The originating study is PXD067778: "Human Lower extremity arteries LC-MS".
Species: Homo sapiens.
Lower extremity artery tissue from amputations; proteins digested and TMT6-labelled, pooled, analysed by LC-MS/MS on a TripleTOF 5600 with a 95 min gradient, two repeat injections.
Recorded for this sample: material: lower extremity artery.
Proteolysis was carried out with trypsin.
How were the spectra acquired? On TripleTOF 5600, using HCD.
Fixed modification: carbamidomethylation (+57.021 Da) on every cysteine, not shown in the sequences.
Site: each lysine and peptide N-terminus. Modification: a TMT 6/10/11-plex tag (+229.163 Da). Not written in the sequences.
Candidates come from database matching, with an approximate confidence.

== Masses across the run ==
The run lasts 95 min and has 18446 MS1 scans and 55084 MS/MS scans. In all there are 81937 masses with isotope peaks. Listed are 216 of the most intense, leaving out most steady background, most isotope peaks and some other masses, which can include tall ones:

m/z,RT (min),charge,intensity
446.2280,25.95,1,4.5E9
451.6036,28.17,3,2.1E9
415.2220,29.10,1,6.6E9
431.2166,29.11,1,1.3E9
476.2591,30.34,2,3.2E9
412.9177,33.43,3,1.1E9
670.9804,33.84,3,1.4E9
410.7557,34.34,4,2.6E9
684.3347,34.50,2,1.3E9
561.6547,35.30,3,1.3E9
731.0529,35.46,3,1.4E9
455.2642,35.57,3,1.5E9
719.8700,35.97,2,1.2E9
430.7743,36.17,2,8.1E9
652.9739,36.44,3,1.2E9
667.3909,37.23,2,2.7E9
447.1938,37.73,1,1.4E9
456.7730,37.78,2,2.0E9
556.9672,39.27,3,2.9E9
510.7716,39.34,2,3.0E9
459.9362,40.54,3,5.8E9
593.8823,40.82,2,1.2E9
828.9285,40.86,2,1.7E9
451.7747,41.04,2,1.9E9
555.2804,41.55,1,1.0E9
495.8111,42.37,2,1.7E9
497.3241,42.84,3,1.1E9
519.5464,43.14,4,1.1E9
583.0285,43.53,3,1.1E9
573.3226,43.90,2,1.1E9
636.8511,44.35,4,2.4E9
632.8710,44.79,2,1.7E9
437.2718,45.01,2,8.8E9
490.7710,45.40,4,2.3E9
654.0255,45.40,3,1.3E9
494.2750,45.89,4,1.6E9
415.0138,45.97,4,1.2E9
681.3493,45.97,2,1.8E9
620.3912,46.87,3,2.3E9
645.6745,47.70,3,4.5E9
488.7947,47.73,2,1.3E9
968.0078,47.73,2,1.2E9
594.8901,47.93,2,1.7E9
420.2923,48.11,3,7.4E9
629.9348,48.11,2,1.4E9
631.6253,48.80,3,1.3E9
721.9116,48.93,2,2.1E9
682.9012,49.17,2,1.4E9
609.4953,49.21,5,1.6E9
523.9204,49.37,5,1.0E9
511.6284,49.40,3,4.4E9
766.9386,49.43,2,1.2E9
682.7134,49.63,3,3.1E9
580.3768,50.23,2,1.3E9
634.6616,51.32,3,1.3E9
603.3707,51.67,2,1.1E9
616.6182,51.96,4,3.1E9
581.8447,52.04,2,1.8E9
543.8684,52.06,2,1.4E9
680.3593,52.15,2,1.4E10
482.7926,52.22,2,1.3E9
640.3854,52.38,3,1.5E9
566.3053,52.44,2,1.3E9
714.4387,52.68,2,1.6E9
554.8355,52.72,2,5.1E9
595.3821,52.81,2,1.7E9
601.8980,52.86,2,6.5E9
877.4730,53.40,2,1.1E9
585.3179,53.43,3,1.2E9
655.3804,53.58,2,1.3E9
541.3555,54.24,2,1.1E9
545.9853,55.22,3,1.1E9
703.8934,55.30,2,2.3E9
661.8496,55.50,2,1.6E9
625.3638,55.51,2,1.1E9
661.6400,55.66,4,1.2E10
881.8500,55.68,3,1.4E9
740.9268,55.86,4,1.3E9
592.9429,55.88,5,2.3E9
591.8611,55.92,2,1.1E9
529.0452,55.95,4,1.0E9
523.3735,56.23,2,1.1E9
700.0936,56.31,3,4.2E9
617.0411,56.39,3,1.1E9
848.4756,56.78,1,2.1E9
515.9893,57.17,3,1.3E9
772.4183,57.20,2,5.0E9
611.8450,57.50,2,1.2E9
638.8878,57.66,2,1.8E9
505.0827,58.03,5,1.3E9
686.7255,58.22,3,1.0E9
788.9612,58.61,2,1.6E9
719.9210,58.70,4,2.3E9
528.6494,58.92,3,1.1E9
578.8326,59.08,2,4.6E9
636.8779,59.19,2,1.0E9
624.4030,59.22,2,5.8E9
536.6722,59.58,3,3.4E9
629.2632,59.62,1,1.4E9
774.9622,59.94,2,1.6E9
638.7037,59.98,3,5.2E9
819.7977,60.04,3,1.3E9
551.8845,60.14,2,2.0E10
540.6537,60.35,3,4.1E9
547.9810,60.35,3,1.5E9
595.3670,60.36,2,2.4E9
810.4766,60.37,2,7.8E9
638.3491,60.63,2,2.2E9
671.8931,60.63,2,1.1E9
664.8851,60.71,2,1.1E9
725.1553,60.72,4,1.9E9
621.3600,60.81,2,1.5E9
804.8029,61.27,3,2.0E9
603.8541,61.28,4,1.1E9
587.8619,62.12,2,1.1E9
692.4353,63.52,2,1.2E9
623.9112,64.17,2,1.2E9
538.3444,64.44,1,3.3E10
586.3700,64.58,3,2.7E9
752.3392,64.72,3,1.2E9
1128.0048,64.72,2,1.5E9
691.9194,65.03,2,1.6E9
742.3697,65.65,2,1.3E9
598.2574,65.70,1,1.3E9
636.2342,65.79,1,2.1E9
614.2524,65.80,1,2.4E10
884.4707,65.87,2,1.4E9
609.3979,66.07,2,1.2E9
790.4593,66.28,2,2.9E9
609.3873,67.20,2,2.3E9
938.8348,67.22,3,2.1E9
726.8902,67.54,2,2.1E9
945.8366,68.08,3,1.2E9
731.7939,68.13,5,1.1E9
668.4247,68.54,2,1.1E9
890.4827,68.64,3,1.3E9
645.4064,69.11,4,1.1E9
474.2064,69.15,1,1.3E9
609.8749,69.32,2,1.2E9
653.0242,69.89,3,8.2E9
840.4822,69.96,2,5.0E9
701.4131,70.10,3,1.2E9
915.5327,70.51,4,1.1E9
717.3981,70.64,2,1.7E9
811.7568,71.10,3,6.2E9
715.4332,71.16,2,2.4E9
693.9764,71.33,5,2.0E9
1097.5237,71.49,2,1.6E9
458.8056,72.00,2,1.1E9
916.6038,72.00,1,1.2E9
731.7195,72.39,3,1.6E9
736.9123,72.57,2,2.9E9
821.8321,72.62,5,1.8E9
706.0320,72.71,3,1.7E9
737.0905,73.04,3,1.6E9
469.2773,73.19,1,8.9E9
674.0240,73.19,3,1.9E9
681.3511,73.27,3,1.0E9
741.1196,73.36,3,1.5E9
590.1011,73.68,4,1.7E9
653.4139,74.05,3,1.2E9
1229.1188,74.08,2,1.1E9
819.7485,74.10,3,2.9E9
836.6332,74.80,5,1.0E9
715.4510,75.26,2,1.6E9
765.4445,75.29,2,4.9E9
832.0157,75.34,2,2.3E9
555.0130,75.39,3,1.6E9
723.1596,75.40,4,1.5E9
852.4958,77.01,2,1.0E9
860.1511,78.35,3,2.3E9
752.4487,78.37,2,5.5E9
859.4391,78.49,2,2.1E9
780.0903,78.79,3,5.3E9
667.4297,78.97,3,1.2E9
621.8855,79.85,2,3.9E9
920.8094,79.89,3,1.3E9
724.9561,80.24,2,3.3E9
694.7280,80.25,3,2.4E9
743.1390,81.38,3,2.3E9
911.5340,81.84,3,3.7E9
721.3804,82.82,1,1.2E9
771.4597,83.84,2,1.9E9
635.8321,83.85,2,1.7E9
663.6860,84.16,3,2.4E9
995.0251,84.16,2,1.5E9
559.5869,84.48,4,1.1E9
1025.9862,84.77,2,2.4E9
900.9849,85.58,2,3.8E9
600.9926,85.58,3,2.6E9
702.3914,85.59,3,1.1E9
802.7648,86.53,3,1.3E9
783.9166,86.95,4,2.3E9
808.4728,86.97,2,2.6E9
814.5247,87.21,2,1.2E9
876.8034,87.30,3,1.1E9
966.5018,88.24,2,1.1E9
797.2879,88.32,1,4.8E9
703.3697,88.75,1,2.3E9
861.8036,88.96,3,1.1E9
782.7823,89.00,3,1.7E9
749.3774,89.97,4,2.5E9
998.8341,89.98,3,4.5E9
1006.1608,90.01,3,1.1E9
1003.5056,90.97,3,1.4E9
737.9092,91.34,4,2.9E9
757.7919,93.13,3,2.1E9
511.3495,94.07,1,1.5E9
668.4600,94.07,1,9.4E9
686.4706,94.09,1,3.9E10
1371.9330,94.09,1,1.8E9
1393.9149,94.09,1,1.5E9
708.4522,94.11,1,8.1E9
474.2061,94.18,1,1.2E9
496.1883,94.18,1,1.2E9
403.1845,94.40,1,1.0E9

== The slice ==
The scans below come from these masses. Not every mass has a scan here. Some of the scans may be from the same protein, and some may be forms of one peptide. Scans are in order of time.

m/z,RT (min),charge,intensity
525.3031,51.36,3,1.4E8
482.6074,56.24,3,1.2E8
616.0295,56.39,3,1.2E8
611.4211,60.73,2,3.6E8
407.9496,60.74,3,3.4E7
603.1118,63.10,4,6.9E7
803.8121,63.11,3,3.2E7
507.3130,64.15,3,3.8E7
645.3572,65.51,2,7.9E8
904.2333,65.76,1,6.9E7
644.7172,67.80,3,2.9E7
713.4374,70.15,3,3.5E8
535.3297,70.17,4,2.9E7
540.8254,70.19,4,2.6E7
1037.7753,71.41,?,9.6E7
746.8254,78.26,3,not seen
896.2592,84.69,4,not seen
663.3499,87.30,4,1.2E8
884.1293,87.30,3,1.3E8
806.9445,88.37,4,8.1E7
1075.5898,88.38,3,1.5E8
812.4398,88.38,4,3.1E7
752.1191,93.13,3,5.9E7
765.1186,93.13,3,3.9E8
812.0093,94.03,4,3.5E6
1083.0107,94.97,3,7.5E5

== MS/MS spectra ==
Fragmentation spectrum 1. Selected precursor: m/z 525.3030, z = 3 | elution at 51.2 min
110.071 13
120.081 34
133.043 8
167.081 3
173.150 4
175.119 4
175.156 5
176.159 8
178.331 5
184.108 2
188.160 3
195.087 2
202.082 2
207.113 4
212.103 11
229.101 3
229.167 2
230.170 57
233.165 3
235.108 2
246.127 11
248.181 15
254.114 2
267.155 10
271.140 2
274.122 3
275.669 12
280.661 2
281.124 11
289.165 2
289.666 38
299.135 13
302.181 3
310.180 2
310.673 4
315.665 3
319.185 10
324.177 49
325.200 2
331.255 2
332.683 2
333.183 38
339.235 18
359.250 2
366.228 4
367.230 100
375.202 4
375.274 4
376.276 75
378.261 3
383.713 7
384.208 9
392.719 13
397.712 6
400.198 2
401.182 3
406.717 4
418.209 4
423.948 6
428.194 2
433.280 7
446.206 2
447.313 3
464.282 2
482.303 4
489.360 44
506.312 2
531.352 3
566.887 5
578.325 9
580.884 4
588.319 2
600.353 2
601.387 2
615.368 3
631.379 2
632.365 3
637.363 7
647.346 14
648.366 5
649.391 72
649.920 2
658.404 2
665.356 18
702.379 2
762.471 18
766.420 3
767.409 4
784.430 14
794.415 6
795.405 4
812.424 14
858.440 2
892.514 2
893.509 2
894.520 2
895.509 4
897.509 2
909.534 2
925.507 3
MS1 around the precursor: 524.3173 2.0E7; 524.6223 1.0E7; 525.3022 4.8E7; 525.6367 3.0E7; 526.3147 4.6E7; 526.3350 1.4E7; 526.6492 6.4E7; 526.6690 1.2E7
Candidate sequences:
* HPNSFICLK (99%)
Protein: Mimecan (OGN, P20774)
Interpreted peaks:
376.28,y1
489.36,y2
649.39,y3
325.20,y3++
762.47,y4
367.23,b1
464.28,b2
578.33,b3
289.67,b3++
665.36,b4
333.18,b4++
812.42,b5
406.72,b5++
925.51,b6
359.25,y1-NH3
631.38,y3-H2O
632.37,y3-NH3
892.51,y5-NH3
280.66,b3-H2O++
647.35,b4-H2O
324.18,b4-H2O++
794.42,b5-H2O
795.41,b5-NH3
397.71,b5-H2O++
339.24,a1
637.36,a4
784.43,a5
897.51,a6
184.11,internal PN-CO
202.08,internal NS
207.11,internal SF-CO
212.10,internal PN
235.11,internal SF
246.13,internal IC-CO
274.12,internal IC
281.12,internal PNS-H2O
299.14,internal PNS
446.21,internal PNSF
110.07,imm H
120.08,imm F
133.04,imm C(cam)
230.17,tag ion
893.51,y5-NH3 isotope
894.52,y5-NH3 2nd isotope

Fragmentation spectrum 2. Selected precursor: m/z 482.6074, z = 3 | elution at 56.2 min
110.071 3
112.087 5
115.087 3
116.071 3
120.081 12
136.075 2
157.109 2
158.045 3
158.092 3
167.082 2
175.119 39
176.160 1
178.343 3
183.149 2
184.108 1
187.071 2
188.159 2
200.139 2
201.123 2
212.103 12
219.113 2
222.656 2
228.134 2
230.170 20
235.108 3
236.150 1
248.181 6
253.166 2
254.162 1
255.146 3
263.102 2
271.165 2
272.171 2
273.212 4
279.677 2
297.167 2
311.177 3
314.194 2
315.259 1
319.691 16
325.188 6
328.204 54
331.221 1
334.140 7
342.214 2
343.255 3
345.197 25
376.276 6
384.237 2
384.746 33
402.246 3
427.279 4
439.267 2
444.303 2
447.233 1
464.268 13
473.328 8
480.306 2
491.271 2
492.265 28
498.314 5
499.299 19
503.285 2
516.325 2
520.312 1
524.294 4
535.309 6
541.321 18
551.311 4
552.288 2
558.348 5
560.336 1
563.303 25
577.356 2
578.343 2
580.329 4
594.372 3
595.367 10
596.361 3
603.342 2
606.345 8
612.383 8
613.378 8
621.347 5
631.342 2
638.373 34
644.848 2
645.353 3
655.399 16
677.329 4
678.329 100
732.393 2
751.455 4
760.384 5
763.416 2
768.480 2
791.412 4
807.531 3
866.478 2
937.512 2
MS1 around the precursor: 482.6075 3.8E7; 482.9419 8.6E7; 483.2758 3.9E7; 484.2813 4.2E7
Candidate sequences:
* DFADIPNLRR (99%)
Protein: Mimecan (OGN, P20774)
Interpreted peaks:
175.12,y1
331.22,y2
444.30,y3
222.66,y3++
558.35,y4
279.68,y4++
655.40,y5
328.20,y5++
768.48,y6
384.75,y6++
551.31,y9++
345.20,b1
492.27,b2
563.30,b3
678.33,b4
791.41,b5
157.11,y1-H2O
158.09,y1-NH3
314.19,y2-NH3
427.28,y3-NH3
541.32,y4-NH3
271.17,y4-NH3++
638.37,y5-NH3
319.69,y5-NH3++
751.46,y6-NH3
866.48,y7-NH3
464.27,a2
535.31,a3
763.42,a5
184.11,internal PN-CO
187.07,internal AD
200.14,internal NL-CO
212.10,internal PN
219.11,internal FA
228.13,internal NL
325.19,internal IPN
334.14,internal FAD
384.24,internal NLR
112.09,imm R-NH3
120.08,imm F
230.17,tag ion

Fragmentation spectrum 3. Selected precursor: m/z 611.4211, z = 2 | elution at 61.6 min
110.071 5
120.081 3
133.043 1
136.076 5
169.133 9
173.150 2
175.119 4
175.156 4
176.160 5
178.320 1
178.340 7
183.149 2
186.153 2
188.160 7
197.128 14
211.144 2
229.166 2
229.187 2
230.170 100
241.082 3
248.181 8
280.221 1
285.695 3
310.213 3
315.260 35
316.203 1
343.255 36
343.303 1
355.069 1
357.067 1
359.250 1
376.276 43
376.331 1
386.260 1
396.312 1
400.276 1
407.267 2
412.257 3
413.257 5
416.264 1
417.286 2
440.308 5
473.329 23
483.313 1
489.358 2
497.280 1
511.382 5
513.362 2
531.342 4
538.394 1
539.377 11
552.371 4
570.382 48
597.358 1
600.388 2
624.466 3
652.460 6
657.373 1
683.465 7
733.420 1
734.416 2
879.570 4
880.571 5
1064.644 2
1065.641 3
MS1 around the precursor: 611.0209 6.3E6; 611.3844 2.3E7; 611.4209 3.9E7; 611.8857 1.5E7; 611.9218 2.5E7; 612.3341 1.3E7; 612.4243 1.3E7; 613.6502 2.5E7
Candidate sequences:
* LPVLPPK (99%)
Protein: Mimecan (OGN, P20774)
Interpreted peaks:
376.28,y1
473.33,y2
570.38,y3
683.47,y4
343.26,b1
440.31,b2
539.38,b3
652.46,b4
359.25,y1-NH3
552.37,y3-H2O
315.26,a1
511.38,a3
624.47,a4
169.13,internal PV-CO
183.15,internal LP-CO
197.13,internal PV
211.14,internal LP
310.21,internal PVL
407.27,internal PVLP
230.17,tag ion

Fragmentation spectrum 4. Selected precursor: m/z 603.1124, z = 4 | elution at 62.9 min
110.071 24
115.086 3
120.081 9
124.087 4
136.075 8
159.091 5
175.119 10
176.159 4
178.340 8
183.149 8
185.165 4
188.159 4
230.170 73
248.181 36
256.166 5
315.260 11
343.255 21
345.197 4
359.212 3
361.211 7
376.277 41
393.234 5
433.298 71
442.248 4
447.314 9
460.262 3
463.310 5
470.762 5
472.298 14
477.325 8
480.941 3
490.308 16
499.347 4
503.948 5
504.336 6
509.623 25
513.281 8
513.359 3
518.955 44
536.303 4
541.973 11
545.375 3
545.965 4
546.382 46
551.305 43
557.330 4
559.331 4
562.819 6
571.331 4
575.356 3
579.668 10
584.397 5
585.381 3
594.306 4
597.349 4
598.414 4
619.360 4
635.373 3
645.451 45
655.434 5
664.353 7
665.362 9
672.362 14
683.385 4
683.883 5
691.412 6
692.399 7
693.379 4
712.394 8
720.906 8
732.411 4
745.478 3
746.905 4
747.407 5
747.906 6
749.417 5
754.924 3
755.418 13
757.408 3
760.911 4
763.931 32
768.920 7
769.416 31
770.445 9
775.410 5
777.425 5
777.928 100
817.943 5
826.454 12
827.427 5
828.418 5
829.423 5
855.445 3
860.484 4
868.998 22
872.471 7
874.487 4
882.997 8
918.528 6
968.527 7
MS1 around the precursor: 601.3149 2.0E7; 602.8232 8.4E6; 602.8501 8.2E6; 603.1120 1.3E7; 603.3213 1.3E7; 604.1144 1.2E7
Candidate sequences:
* DRIEEIRLEGNPIVLGK (99%)
Protein: Mimecan (OGN, P20774)
Interpreted peaks:
376.28,y1
433.30,y2
546.38,y3
645.45,y4
345.20,b1
872.47,b5
571.33,b7++
692.40,b9++
720.91,b10++
480.94,b10+++
777.93,b11++
518.96,b11+++
826.45,b12++
551.31,b12+++
883.00,b13++
855.45,b5-NH3
968.53,b6-NH3
562.82,b7-NH3++
619.36,b8-NH3++
683.39,b9-H2O++
683.88,b9-NH3++
712.39,b10-NH3++
768.92,b11-H2O++
769.42,b11-NH3++
817.94,b12-NH3++
874.49,b13-NH3++
230.17,tag ion

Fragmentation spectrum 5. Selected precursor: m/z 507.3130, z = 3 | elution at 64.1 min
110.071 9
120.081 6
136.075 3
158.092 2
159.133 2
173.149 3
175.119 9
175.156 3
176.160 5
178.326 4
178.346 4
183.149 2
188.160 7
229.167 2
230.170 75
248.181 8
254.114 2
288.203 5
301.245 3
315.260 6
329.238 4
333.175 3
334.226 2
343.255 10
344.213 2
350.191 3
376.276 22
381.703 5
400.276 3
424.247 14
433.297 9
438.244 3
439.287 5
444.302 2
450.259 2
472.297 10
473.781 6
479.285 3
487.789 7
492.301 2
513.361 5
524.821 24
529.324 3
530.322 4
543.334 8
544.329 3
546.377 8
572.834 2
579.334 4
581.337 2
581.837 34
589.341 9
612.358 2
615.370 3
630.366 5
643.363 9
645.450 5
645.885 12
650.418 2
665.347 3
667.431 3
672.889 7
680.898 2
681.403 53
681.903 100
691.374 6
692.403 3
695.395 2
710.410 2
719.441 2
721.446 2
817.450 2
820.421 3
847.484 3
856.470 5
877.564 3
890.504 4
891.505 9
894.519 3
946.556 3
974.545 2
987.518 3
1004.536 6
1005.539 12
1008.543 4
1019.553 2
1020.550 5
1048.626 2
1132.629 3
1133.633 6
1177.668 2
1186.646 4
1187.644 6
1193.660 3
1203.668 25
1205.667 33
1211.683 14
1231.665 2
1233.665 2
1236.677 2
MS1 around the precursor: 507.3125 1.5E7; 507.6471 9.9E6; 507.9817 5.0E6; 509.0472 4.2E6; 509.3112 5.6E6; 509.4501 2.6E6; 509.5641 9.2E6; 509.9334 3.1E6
Candidate sequences: not identified

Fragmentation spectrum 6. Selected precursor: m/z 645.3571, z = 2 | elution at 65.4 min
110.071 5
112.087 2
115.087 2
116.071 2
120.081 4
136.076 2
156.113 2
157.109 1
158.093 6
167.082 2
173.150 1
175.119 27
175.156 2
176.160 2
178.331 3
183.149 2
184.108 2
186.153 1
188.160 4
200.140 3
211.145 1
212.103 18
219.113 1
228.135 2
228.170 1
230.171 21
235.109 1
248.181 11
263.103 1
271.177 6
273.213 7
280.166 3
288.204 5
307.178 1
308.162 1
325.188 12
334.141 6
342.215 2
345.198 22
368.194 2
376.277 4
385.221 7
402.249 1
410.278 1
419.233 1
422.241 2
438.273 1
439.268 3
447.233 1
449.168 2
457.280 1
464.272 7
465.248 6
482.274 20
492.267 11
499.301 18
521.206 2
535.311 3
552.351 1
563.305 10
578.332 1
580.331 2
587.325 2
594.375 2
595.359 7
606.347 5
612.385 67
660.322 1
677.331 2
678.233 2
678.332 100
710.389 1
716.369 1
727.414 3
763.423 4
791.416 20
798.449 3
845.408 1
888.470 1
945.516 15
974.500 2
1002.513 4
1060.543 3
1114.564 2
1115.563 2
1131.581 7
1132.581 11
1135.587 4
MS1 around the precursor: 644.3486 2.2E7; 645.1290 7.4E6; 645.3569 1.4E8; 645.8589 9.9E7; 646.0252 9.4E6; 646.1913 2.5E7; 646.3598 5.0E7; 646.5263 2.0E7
Relative to scan 2, the neutral mass is about 156.10 Da lighter. Recurring here: that scan's b1, b2, b3, b4, b5 and y1. Shifted by that mass: scan 2's y3 to 288.20 (y2 here), y4 to 402.25 (y3 here), y5 to 499.30 (y4 here), y6 to 612.39 (y5 here).
Candidate sequences:
* DFADIPNLR (99%)
Protein: Mimecan (OGN, P20774)
Interpreted peaks:
175.12,y1
288.20,y2
402.25,y3
499.30,y4
612.39,y5
727.41,y6
798.45,y7
945.52,y8
345.20,b1
492.27,b2
563.31,b3
678.33,b4
791.42,b5
888.47,b6
1002.51,b7
157.11,y1-H2O
158.09,y1-NH3
271.18,y2-NH3
385.22,y3-NH3
482.27,y4-NH3
595.36,y5-NH3
710.39,y6-NH3
660.32,b4-H2O
464.27,a2
535.31,a3
763.42,a5
183.15,internal IP-CO
184.11,internal PN-CO
200.14,internal NL-CO
211.15,internal IP
212.10,internal PN
219.11,internal FA
228.14,internal NL
325.19,internal IPN
334.14,internal FAD
438.27,internal IPNL
112.09,imm R-NH3
120.08,imm F
230.17,tag ion

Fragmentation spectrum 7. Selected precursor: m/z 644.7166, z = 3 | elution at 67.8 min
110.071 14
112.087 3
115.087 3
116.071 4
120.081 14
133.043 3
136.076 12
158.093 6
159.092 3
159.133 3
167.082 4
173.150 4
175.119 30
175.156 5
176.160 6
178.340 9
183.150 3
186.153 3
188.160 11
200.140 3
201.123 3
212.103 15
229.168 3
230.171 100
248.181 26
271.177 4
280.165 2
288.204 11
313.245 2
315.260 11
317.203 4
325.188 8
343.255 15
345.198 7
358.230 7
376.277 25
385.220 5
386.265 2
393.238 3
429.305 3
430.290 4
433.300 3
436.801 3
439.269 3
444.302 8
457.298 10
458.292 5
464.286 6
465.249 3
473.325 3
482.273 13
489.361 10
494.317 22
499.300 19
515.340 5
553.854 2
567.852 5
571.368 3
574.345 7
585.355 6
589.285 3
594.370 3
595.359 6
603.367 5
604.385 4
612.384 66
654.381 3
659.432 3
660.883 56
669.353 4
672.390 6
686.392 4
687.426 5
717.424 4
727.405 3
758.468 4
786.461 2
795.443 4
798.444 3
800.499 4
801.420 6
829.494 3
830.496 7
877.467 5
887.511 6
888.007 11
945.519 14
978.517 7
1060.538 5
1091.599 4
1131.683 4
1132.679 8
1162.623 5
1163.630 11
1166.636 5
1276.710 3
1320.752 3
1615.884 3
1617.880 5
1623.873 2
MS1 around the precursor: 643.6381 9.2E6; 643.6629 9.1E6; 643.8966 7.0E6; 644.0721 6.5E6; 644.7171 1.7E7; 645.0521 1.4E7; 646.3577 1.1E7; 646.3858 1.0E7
Compared with scan 6, this peptide measures about 642.43 Da heavier. Shared peaks include scan 6's y1, y2, y4, y5, y6, y7 and y8. Moved by the same mass: scan 6's b4 to 1320.75 (b8 here).
Candidate sequences:
* LTAKDFADIPNLR (99%)
Protein: Mimecan (OGN, P20774)
Interpreted peaks:
175.12,y1
288.20,y2
499.30,y4
612.38,y5
727.41,y6
798.44,y7
945.52,y8
1060.54,y9
795.44,y12++
343.26,b1
444.30,b2
515.34,b3
436.80,b4++
494.32,b5++
567.85,b6++
603.37,b7++
1320.75,b8
660.88,b8++
717.42,b9++
158.09,y1-NH3
271.18,y2-NH3
385.22,y3-NH3
482.27,y4-NH3
595.36,y5-NH3
594.37,b7-H2O++
315.26,a1
212.10,internal PN
325.19,internal IPN
429.31,internal AK
112.09,imm R-NH3
120.08,imm F
230.17,tag ion

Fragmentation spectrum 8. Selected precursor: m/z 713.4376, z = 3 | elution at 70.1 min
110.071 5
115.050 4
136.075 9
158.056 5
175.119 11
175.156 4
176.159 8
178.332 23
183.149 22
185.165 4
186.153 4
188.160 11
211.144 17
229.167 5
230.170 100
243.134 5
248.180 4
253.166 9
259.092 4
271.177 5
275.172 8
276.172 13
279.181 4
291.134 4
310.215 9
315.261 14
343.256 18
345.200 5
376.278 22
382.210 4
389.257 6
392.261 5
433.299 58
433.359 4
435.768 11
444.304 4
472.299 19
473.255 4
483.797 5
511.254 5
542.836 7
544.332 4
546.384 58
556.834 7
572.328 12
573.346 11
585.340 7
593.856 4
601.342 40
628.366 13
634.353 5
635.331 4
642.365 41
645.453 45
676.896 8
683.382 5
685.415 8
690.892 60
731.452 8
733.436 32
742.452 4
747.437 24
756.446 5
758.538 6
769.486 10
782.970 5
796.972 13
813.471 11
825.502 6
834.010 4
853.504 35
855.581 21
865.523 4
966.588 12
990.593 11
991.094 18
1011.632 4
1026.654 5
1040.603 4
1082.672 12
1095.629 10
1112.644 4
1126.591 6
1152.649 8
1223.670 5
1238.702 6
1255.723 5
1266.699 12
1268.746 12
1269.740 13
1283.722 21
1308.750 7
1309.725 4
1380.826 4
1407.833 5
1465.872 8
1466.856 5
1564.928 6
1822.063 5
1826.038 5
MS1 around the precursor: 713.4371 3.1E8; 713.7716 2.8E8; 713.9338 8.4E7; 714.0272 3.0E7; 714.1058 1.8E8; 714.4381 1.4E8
Compared with scan 4, the neutral mass is about 271.13 Da lighter. The peaks in common include scan 4's y1, y2, y3 and y4. Shifted by that mass, divided by the ion's charge: scan 4's b5 to 601.34 (b3 here), b7++ to 435.77 (b5++ here), b9++ to 556.83 (b7++ here), b10++ to 585.34 (b8++ here), b11++ to 642.37 (b9++ here).
Candidate sequences:
* IEEIRLEGNPIVLGK (99%)
Protein: Mimecan (OGN, P20774)
Interpreted peaks:
376.28,y1
433.30,y2
546.38,y3
645.45,y4
758.54,y5
1026.65,y8
769.49,y12++
834.01,y13++
343.26,b1
472.30,b2
601.34,b3
435.77,b5++
556.83,b7++
585.34,b8++
1283.72,b9
642.37,b9++
690.89,b10++
747.44,b11++
796.97,b12++
853.50,b13++
825.50,y13-NH3++
966.59,b6-NH3
483.80,b6-NH3++
1095.63,b7-NH3
1152.65,b8-NH3
1266.70,b9-NH3
315.26,a1
444.30,a2
573.35,a3
1255.72,a9
183.15,internal PI-CO
211.14,internal PI
243.13,internal EI
259.09,internal EE
310.22,internal PIV
382.21,internal GNPI
230.17,tag ion
Further peaks fit a co-eluting peptide: DAGVIAGLNVLR (2+, m/z 713.93): y1 175.12, b3 473.26, b4 572.33, b5 685.42, b6 756.45, b7 813.47, y10 1011.63, b9 1040.60, y11 1082.67

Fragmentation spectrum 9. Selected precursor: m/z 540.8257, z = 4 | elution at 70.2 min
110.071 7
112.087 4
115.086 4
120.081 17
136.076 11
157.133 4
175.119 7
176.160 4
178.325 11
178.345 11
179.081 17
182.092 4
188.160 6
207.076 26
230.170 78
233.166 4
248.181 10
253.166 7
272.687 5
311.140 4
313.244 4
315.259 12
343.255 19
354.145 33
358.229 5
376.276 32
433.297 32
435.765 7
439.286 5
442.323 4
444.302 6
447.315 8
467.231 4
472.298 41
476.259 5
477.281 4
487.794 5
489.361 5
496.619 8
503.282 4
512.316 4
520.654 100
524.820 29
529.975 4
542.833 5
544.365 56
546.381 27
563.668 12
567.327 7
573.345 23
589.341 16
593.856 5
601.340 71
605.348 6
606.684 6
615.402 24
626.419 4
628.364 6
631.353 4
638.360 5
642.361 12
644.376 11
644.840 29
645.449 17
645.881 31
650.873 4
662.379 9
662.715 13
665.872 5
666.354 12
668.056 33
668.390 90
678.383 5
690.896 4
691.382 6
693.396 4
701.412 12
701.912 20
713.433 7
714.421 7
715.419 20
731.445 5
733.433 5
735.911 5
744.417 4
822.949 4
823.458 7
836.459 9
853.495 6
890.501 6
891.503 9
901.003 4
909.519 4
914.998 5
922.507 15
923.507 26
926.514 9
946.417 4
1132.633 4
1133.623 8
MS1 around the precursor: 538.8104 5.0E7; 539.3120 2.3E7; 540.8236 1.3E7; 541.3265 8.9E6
Candidate sequences: no peptide assigned

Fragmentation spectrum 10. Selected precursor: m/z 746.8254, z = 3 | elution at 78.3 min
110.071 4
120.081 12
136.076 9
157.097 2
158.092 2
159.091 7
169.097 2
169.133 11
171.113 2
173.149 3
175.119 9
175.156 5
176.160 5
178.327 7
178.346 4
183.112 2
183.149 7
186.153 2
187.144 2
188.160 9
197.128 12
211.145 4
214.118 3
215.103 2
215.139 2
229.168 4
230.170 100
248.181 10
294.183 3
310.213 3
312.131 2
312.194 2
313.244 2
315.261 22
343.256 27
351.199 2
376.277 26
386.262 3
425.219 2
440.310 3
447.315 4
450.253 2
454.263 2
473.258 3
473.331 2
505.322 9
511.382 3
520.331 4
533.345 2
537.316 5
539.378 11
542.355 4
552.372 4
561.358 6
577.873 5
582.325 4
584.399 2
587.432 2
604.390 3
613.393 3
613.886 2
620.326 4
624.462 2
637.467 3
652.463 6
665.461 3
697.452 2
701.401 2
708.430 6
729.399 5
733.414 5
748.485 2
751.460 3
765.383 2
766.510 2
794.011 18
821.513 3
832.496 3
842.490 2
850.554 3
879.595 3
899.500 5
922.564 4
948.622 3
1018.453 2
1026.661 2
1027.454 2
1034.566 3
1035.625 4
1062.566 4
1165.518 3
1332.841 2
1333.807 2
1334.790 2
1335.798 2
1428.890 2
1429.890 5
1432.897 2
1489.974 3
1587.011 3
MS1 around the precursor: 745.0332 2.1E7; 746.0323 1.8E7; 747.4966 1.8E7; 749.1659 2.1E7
Against scan 3, this peptide measures about 1016.63 Da heavier. Shared peaks include scan 3's b1, b2, b3, b4 and y1. Moved by the same mass: that scan's y2 to 1489.97 (y9 here), y3 to 1587.01 (y10 here).
Candidate sequences:
* LPVLPPKLTLFNAK (99%)
Protein: Mimecan (OGN, P20774)
Interpreted peaks:
376.28,y1
447.32,y2
561.36,y3
708.43,y4
821.51,y5
922.56,y6
1489.97,y9
1587.01,y10
794.01,y10++
850.55,y11++
948.62,y13++
343.26,b1
440.31,b2
539.38,b3
652.46,b4
315.26,a1
511.38,a3
310.21,internal PVL
552.37,internal PPK
665.46,internal LPPK
766.51,internal PPKLT
879.60,internal PPKLTL
120.08,imm F
230.17,tag ion

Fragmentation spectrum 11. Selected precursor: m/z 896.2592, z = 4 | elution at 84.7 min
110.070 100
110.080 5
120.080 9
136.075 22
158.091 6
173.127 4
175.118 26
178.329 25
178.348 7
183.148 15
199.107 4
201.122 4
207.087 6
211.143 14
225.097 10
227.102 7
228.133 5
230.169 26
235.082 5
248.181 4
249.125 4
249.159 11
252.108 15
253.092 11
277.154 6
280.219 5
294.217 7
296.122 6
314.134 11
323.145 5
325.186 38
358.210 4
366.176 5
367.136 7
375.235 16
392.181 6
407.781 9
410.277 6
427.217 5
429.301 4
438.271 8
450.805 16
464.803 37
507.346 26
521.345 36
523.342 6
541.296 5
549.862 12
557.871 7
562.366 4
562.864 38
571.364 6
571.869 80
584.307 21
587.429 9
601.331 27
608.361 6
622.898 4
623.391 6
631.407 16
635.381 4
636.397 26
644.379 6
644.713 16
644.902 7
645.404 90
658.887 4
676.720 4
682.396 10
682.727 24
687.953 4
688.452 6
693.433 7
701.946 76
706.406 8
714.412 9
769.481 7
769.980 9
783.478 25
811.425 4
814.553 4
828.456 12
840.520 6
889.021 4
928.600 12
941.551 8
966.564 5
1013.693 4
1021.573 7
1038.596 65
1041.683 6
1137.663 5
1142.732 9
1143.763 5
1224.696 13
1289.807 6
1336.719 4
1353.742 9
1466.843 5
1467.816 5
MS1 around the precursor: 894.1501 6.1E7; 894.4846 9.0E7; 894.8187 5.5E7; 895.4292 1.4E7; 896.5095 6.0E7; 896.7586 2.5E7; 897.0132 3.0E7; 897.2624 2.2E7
Candidate sequences:
* KLNNLTFLYLDHNALESVPLNLPESLR (99%)
Protein: Mimecan (OGN, P20774)
Interpreted peaks:
175.12,y1
375.24,y3
601.33,y5
714.41,y6
828.46,y7
941.55,y8
1038.60,y9
1137.66,y10
1224.70,y11
1353.74,y12
587.43,b1
294.22,b1++
814.55,b3
407.78,b3++
928.60,b4
464.80,b4++
1041.68,b5
521.35,b5++
1142.73,b6
571.87,b6++
1289.81,b7
645.40,b7++
701.95,b8++
783.48,b9++
644.38,b12+++
682.40,b13+++
158.09,y1-NH3
358.21,y3-NH3
584.31,y5-NH3
811.43,y7-NH3
1021.57,y9-NH3
1336.72,y12-NH3
562.86,b6-H2O++
636.40,b7-H2O++
693.43,b8-NH3++
889.02,b11-NH3++
1013.69,a5
173.13,internal SL-CO
183.15,internal PL-CO
199.11,internal PE-CO
201.12,internal SL
211.14,internal PL
225.10,internal DH-CO
227.10,internal PE
228.13,internal LN
249.13,internal TF
249.16,internal LY-CO
252.11,internal HN
253.09,internal DH
277.15,internal LY
296.12,internal PES-H2O
314.13,internal PES
323.15,internal HNA
325.19,internal PLN
366.18,internal LDH
367.14,internal DHN
392.18,internal YLD
427.22,internal LPES
438.27,internal PLNL
110.07,imm H
120.08,imm F
136.08,imm Y
230.17,tag ion
682.73,b13+++ isotope

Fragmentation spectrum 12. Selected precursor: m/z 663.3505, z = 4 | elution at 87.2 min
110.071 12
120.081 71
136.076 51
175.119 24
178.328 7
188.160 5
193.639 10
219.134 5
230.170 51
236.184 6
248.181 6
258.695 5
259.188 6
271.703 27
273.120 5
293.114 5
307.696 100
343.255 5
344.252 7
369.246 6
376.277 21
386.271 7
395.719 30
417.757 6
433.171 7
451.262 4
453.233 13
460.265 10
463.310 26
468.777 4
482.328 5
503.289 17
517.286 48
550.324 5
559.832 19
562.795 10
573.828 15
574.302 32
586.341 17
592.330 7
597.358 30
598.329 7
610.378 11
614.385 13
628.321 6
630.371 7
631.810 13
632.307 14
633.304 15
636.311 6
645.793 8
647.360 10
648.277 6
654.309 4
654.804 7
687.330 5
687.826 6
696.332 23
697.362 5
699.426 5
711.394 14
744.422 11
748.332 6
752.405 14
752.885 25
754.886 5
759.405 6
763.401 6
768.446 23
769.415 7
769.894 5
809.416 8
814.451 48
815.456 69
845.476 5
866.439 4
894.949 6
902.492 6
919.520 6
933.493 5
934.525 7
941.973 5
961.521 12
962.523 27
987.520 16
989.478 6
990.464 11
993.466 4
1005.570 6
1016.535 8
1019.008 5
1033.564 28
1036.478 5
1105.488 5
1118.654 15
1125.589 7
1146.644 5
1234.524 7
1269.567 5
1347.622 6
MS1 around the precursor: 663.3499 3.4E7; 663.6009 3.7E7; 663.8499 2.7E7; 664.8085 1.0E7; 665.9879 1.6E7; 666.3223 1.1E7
Candidate sequences:
* RLDFTGNLIEDIEDGTFSK with a sodium ion in place of a proton (+21.982 Da); the site is not settled (90%)
Protein: Mimecan (OGN, P20774)
Interpreted peaks:
376.28,y1
463.31,y2
610.38,y3
768.45,y5
631.81,y9++
696.33,y10++
809.42,y12++
866.44,y13++
894.95,y14++
1019.01,y16++
386.27,b1
193.64,b1++
614.39,b3
307.70,b3++
919.52,b6
460.27,b6++
1033.56,b7
517.29,b7++
1146.64,b8
573.83,b8++
630.37,b9++
752.41,b11++
941.97,b14++
687.33,y10-H2O++
482.33,b2-NH3
597.36,b3-NH3
744.42,b4-NH3
845.48,b5-NH3
902.49,b6-NH3
451.26,b6-H2O++
1016.54,b7-NH3
1005.57,a7
1118.65,a8
273.12,internal TGN
120.08,imm F
230.17,tag ion
632.31,y9++ isotope
687.83,y10-H2O++ isotope

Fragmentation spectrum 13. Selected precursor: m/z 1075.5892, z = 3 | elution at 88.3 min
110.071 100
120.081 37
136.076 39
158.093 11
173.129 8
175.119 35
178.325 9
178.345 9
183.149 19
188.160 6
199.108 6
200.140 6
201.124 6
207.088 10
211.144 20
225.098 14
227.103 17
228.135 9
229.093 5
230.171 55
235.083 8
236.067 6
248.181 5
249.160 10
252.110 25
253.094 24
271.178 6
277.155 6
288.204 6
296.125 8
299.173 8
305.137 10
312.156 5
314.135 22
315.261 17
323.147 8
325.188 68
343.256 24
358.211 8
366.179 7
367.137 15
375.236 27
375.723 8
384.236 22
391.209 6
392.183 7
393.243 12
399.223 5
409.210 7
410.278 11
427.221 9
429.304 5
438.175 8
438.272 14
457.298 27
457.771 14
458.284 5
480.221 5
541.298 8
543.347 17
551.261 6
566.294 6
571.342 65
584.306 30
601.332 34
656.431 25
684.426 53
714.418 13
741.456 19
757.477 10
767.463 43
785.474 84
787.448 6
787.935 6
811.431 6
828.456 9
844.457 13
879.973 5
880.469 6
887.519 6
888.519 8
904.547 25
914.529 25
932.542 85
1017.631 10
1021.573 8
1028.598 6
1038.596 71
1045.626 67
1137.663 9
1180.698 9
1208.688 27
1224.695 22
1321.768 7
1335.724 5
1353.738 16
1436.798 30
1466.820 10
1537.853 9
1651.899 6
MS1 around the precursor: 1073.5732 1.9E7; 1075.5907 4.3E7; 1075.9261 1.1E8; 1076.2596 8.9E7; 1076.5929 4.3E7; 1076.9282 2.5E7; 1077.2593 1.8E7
Compared with scan 11, this peptide measures about 357.26 Da lighter. Shared peaks include scan 11's y3, y5, y6, y7, y9, y10, y11 and y12. Shifted by that mass: scan 11's b3 to 457.30 (b2 here), b4 to 571.34 (b3 here), b5 to 684.43 (b4 here), b6 to 785.47 (b5 here), b7 to 932.54 (b6 here).
Candidate sequences:
* LNNLTFLYLDHNALESVPLNLPESLR (99%)
Protein: Mimecan (OGN, P20774)
Interpreted peaks:
175.12,y1
288.20,y2
375.24,y3
601.33,y5
714.42,y6
828.46,y7
1038.60,y9
1137.66,y10
1224.70,y11
1353.74,y12
1466.82,y13
1537.85,y14
1651.90,y15
343.26,b1
457.30,b2
571.34,b3
684.43,b4
785.47,b5
932.54,b6
1045.63,b7
1208.69,b8
1321.77,b9
1436.80,b10
844.46,b12++
879.97,b13++
158.09,y1-NH3
271.18,y2-NH3
358.21,y3-NH3
584.31,y5-NH3
811.43,y7-NH3
1021.57,y9-NH3
1335.72,y12-H2O
767.46,b5-H2O
914.53,b6-H2O
1028.60,b7-NH3
315.26,a1
429.30,a2
543.35,a3
656.43,a4
757.48,a5
904.55,a6
1017.63,a7
1180.70,a8
173.13,internal SL-CO
183.15,internal PL-CO
199.11,internal PE-CO
200.14,internal NL-CO
201.12,internal SL
211.14,internal PL
225.10,internal DH-CO
227.10,internal PE
228.14,internal NL
229.09,internal NN
249.16,internal LY-CO
252.11,internal HN
253.09,internal DH
277.16,internal LY
296.13,internal PES-H2O
299.17,internal NAL
314.14,internal PES
323.15,internal HNA
325.19,internal PLN
366.18,internal LDH
367.14,internal DHN
392.18,internal YLD
427.22,internal LPES
438.18,internal DHNA
438.27,internal PLNL
480.22,internal LDHN
110.07,imm H
120.08,imm F
136.08,imm Y
230.17,tag ion
880.47,b13++ isotope

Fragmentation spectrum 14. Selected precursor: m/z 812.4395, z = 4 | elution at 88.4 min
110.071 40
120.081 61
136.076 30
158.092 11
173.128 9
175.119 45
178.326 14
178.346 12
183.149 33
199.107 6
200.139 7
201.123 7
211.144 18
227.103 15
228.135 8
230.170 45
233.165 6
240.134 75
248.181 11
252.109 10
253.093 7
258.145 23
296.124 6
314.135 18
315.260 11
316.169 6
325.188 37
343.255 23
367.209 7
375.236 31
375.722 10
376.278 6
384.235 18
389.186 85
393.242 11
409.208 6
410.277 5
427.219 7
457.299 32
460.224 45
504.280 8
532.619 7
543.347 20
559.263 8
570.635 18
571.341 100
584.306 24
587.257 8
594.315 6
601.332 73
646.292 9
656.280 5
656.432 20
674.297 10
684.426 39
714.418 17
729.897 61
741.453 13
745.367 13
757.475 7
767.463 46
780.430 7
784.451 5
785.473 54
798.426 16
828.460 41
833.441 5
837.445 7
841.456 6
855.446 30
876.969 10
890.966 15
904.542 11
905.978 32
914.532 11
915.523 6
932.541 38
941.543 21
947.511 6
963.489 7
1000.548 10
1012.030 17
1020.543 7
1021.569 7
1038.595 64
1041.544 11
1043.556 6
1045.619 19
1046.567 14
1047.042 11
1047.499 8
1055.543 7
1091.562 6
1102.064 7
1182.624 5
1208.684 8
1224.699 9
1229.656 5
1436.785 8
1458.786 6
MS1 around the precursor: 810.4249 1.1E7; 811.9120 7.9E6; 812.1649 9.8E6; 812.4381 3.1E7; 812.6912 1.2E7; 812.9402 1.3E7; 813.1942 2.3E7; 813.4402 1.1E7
Against scan 13, the neutral mass is about 21.98 Da heavier. Recurring here: scan 13's b8, y1, y3, y5, y6, y7, y9 and y11. Shifted by that mass, divided by the ion's charge: scan 13's b10 to 1458.79, b12++ to 855.45, b13++ to 890.97.
Candidate sequences:
* LNNLTFLYLDHNALESVPLNLPESLR + a sodium ion in place of a proton (+21.982 Da) (site open) (90%)
Protein: Mimecan (OGN, P20774)
Interpreted peaks:
175.12,y1
375.24,y3
504.28,y4
601.33,y5
714.42,y6
828.46,y7
941.54,y8
1038.60,y9
1224.70,y11
963.49,y17++
343.26,b1
457.30,b2
571.34,b3
684.43,b4
785.47,b5
932.54,b6
1045.62,b7
1208.68,b8
1458.79,b10
798.43,b11++
855.45,b12++
890.97,b13++
947.51,b14++
1012.03,b15++
1055.54,b16++
158.09,y1-NH3
584.31,y5-NH3
1021.57,y9-NH3
767.46,b5-H2O
914.53,b6-H2O
915.52,b6-NH3
1047.04,b16-NH3++
315.26,a1
543.35,a3
656.43,a4
757.48,a5
904.54,a6
173.13,internal SL-CO
183.15,internal PL-CO
199.11,internal PE-CO
200.14,internal NL-CO
201.12,internal SL
211.14,internal PL
227.10,internal PE
228.14,internal NL
252.11,internal HN
296.12,internal PES-H2O
314.14,internal PES
325.19,internal PLN
427.22,internal LPES
110.07,imm H
120.08,imm F
136.08,imm Y
230.17,tag ion

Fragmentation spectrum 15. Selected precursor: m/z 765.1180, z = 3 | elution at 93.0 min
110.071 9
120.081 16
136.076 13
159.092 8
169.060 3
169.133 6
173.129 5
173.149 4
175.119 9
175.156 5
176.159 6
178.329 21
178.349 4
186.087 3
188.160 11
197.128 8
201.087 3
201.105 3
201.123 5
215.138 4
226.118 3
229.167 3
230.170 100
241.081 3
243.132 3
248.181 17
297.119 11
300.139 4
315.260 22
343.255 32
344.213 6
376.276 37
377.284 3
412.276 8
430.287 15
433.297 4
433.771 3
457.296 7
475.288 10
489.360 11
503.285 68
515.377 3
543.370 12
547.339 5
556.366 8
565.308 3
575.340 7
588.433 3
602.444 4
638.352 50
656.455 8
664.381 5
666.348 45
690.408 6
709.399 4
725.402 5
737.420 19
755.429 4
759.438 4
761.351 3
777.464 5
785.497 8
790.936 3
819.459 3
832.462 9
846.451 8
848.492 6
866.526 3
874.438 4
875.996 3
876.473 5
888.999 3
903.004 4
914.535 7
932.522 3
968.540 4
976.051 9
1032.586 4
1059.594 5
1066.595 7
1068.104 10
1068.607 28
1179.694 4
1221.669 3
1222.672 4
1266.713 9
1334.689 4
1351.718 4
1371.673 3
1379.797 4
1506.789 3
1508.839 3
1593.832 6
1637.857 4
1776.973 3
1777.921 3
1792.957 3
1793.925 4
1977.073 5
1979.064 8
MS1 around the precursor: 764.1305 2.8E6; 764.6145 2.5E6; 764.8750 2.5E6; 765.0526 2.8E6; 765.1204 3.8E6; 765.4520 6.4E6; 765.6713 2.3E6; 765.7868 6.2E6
Candidate sequences: no peptide assigned

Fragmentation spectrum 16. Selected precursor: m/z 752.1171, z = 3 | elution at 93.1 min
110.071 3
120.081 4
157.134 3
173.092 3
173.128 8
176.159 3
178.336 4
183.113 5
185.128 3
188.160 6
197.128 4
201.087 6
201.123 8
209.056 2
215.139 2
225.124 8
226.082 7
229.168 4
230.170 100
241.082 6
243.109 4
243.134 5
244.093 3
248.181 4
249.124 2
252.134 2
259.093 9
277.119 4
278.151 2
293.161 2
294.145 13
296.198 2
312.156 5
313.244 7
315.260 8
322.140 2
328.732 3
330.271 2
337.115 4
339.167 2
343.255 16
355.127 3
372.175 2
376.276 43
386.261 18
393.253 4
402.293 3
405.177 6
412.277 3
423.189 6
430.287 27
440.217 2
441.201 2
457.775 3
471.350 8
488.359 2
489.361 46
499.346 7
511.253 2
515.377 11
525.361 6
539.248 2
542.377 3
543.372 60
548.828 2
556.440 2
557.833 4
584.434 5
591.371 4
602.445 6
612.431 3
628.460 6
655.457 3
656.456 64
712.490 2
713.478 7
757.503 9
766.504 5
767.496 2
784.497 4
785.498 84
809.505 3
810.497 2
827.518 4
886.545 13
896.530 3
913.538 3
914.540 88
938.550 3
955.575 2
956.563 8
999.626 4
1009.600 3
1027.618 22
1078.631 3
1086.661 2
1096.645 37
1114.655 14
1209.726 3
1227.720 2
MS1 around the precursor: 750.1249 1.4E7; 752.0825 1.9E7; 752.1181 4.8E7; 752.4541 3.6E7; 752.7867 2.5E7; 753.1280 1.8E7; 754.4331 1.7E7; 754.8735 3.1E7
Candidate sequences:
* LSLLEELSLAEN(-nh3)QLLK (70%)
* LSLLEELSLAENQ(-nh3)LLK (5%)
* another sequence or form (25%)
The peaks do not settle the modification site.
Protein: Mimecan (OGN, P20774), if the peptide is right
Interpreted peaks, taking the likeliest candidate:
376.28,y1
489.36,y2
602.45,y3
827.52,y5
956.56,y6
343.26,b1
430.29,b2
543.37,b3
656.46,b4
785.50,b5
914.54,b6
1027.62,b7
1114.66,b8
471.35,y2-H2O
584.43,y3-H2O
712.49,y4-H2O
713.48,y4-NH3
810.50,y5-NH3
938.55,y6-H2O
412.28,b2-H2O
525.36,b3-H2O
896.53,b6-H2O
1096.65,b8-H2O
1209.73,b9-H2O
315.26,a1
402.29,a2
515.38,a3
628.46,a4
757.50,a5
886.55,a6
999.63,a7
1086.66,a8
157.13,internal LA-CO
173.09,internal AE-CO
173.13,internal SL-CO
183.11,internal SL-H2O
185.13,internal LA
201.09,internal AE
201.12,internal SL
215.14,internal LE-CO
225.12,internal LE-H2O
226.08,internal N(-nh3)Q
241.08,internal EE-H2O
243.13,internal LE
259.09,internal EE
337.12,internal EN(-nh3)Q-H2O
339.17,internal N(-nh3)QL
355.13,internal EN(-nh3)Q
372.18,internal LEE
230.17,tag ion

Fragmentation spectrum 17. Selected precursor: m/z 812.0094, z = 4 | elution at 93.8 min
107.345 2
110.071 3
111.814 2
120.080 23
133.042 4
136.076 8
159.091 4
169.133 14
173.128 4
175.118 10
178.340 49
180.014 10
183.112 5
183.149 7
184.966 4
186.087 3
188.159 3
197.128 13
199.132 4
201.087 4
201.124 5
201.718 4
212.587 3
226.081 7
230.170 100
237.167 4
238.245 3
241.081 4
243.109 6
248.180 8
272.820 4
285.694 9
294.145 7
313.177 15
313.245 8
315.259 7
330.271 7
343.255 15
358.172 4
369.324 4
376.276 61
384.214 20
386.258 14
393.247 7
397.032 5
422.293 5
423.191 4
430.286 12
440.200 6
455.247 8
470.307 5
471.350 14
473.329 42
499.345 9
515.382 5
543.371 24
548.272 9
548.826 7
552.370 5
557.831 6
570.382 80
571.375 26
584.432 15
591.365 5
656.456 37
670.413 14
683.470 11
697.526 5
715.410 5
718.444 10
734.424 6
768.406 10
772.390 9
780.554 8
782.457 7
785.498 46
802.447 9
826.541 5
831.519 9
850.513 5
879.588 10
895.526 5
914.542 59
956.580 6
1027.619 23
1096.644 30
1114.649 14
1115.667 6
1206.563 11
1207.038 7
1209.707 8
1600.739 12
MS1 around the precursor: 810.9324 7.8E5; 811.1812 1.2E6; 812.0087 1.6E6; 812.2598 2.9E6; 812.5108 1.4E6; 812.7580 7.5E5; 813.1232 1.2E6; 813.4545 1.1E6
Against scan 3, the neutral mass is about 2023.18 Da heavier. Recurring here: scan 3's b1, y1, y2, y3 and y4.
Candidate sequences:
* LSLLEELSLAENQLLKLPVLPPK (99%)
Protein: Mimecan (OGN, P20774)
Interpreted peaks:
376.28,y1
473.33,y2
237.17,y2++
570.38,y3
285.69,y3++
683.47,y4
879.59,y6
343.26,b1
430.29,b2
543.37,b3
656.46,b4
785.50,b5
914.54,b6
1027.62,b7
1114.65,b8
552.37,y3-H2O
1096.64,b8-H2O
315.26,a1
169.13,internal PV-CO
173.13,internal SL-CO
183.11,internal SL-H2O
197.13,internal PV
201.09,internal AE
201.12,internal SL
243.11,internal NQ
471.35,internal LK
584.43,internal LLK
230.17,tag ion

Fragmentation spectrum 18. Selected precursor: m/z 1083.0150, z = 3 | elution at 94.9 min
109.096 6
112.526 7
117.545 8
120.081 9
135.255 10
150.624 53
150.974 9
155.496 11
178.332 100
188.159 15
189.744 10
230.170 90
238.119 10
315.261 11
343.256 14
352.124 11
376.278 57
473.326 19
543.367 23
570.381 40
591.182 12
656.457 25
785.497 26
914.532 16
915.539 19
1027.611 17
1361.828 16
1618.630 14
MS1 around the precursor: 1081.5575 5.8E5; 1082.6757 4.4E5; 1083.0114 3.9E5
Candidate sequences:
* LSLLEELSLAENQLLKLPVLPPK selected as M+2 (85%)
* another sequence or form (15%)
Protein: Mimecan (OGN, P20774)
Interpreted peaks:
376.28,y1
473.33,y2
570.38,y3
343.26,b1
543.37,b3
656.46,b4
785.50,b5
914.53,b6
1027.61,b7
315.26,a1
230.17,tag ion
915.54,b6 isotope

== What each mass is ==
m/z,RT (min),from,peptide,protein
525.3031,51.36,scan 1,HPNSFICLK,OGN
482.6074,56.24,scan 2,DFADIPNLRR,OGN
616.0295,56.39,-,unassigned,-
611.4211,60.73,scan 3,LPVLPPK,OGN
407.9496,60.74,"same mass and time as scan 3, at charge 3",LPVLPPK,OGN
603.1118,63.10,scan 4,DRIEEIRLEGNPIVLGK,OGN
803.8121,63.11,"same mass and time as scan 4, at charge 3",DRIEEIRLEGNPIVLGK,OGN
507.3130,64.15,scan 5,unassigned,-
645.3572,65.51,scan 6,DFADIPNLR,OGN
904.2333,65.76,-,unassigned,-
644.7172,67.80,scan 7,LTAKDFADIPNLR,OGN
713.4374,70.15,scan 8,IEEIRLEGNPIVLGK,OGN
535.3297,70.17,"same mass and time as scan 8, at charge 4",IEEIRLEGNPIVLGK,OGN
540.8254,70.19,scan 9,unassigned,-
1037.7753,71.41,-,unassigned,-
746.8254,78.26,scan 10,LPVLPPKLTLFNAK,OGN
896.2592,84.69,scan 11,KLNNLTFLYLDHNALESVPLNLPESLR,OGN
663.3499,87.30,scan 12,RLDFTGNLIEDIEDGTFSK with a sodium ion in place of a proton (+21.982 Da) (unlocalised),OGN
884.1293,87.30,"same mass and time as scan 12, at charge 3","RLDFTGNLIEDIEDGTFSK, carrying a sodium ion in place of a proton (+21.982 Da) at an undetermined site",OGN
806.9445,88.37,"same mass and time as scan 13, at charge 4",LNNLTFLYLDHNALESVPLNLPESLR,OGN
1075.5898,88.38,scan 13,LNNLTFLYLDHNALESVPLNLPESLR,OGN
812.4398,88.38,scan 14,"LNNLTFLYLDHNALESVPLNLPESLR, carrying a sodium ion in place of a proton (+21.982 Da) at an undetermined site",OGN
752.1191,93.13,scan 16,LSLLEELSLAEN(-nh3)QLLK (uncertain),"OGN, if the peptide is right"
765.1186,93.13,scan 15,unassigned,-
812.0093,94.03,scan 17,LSLLEELSLAENQLLKLPVLPPK,OGN
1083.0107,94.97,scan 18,LSLLEELSLAENQLLKLPVLPPK selected as M+2,OGN

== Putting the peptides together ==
- Scans 1, 2, 3, 4, 6, 7, 8, 10, 11, 12, 13, 14, 17 and 18: 12 peptides of Mimecan (OGN, P20774). These scans cover residues 134-195, 211-237 and 265-290 of its 298 residues. Scan 16 may belong here too.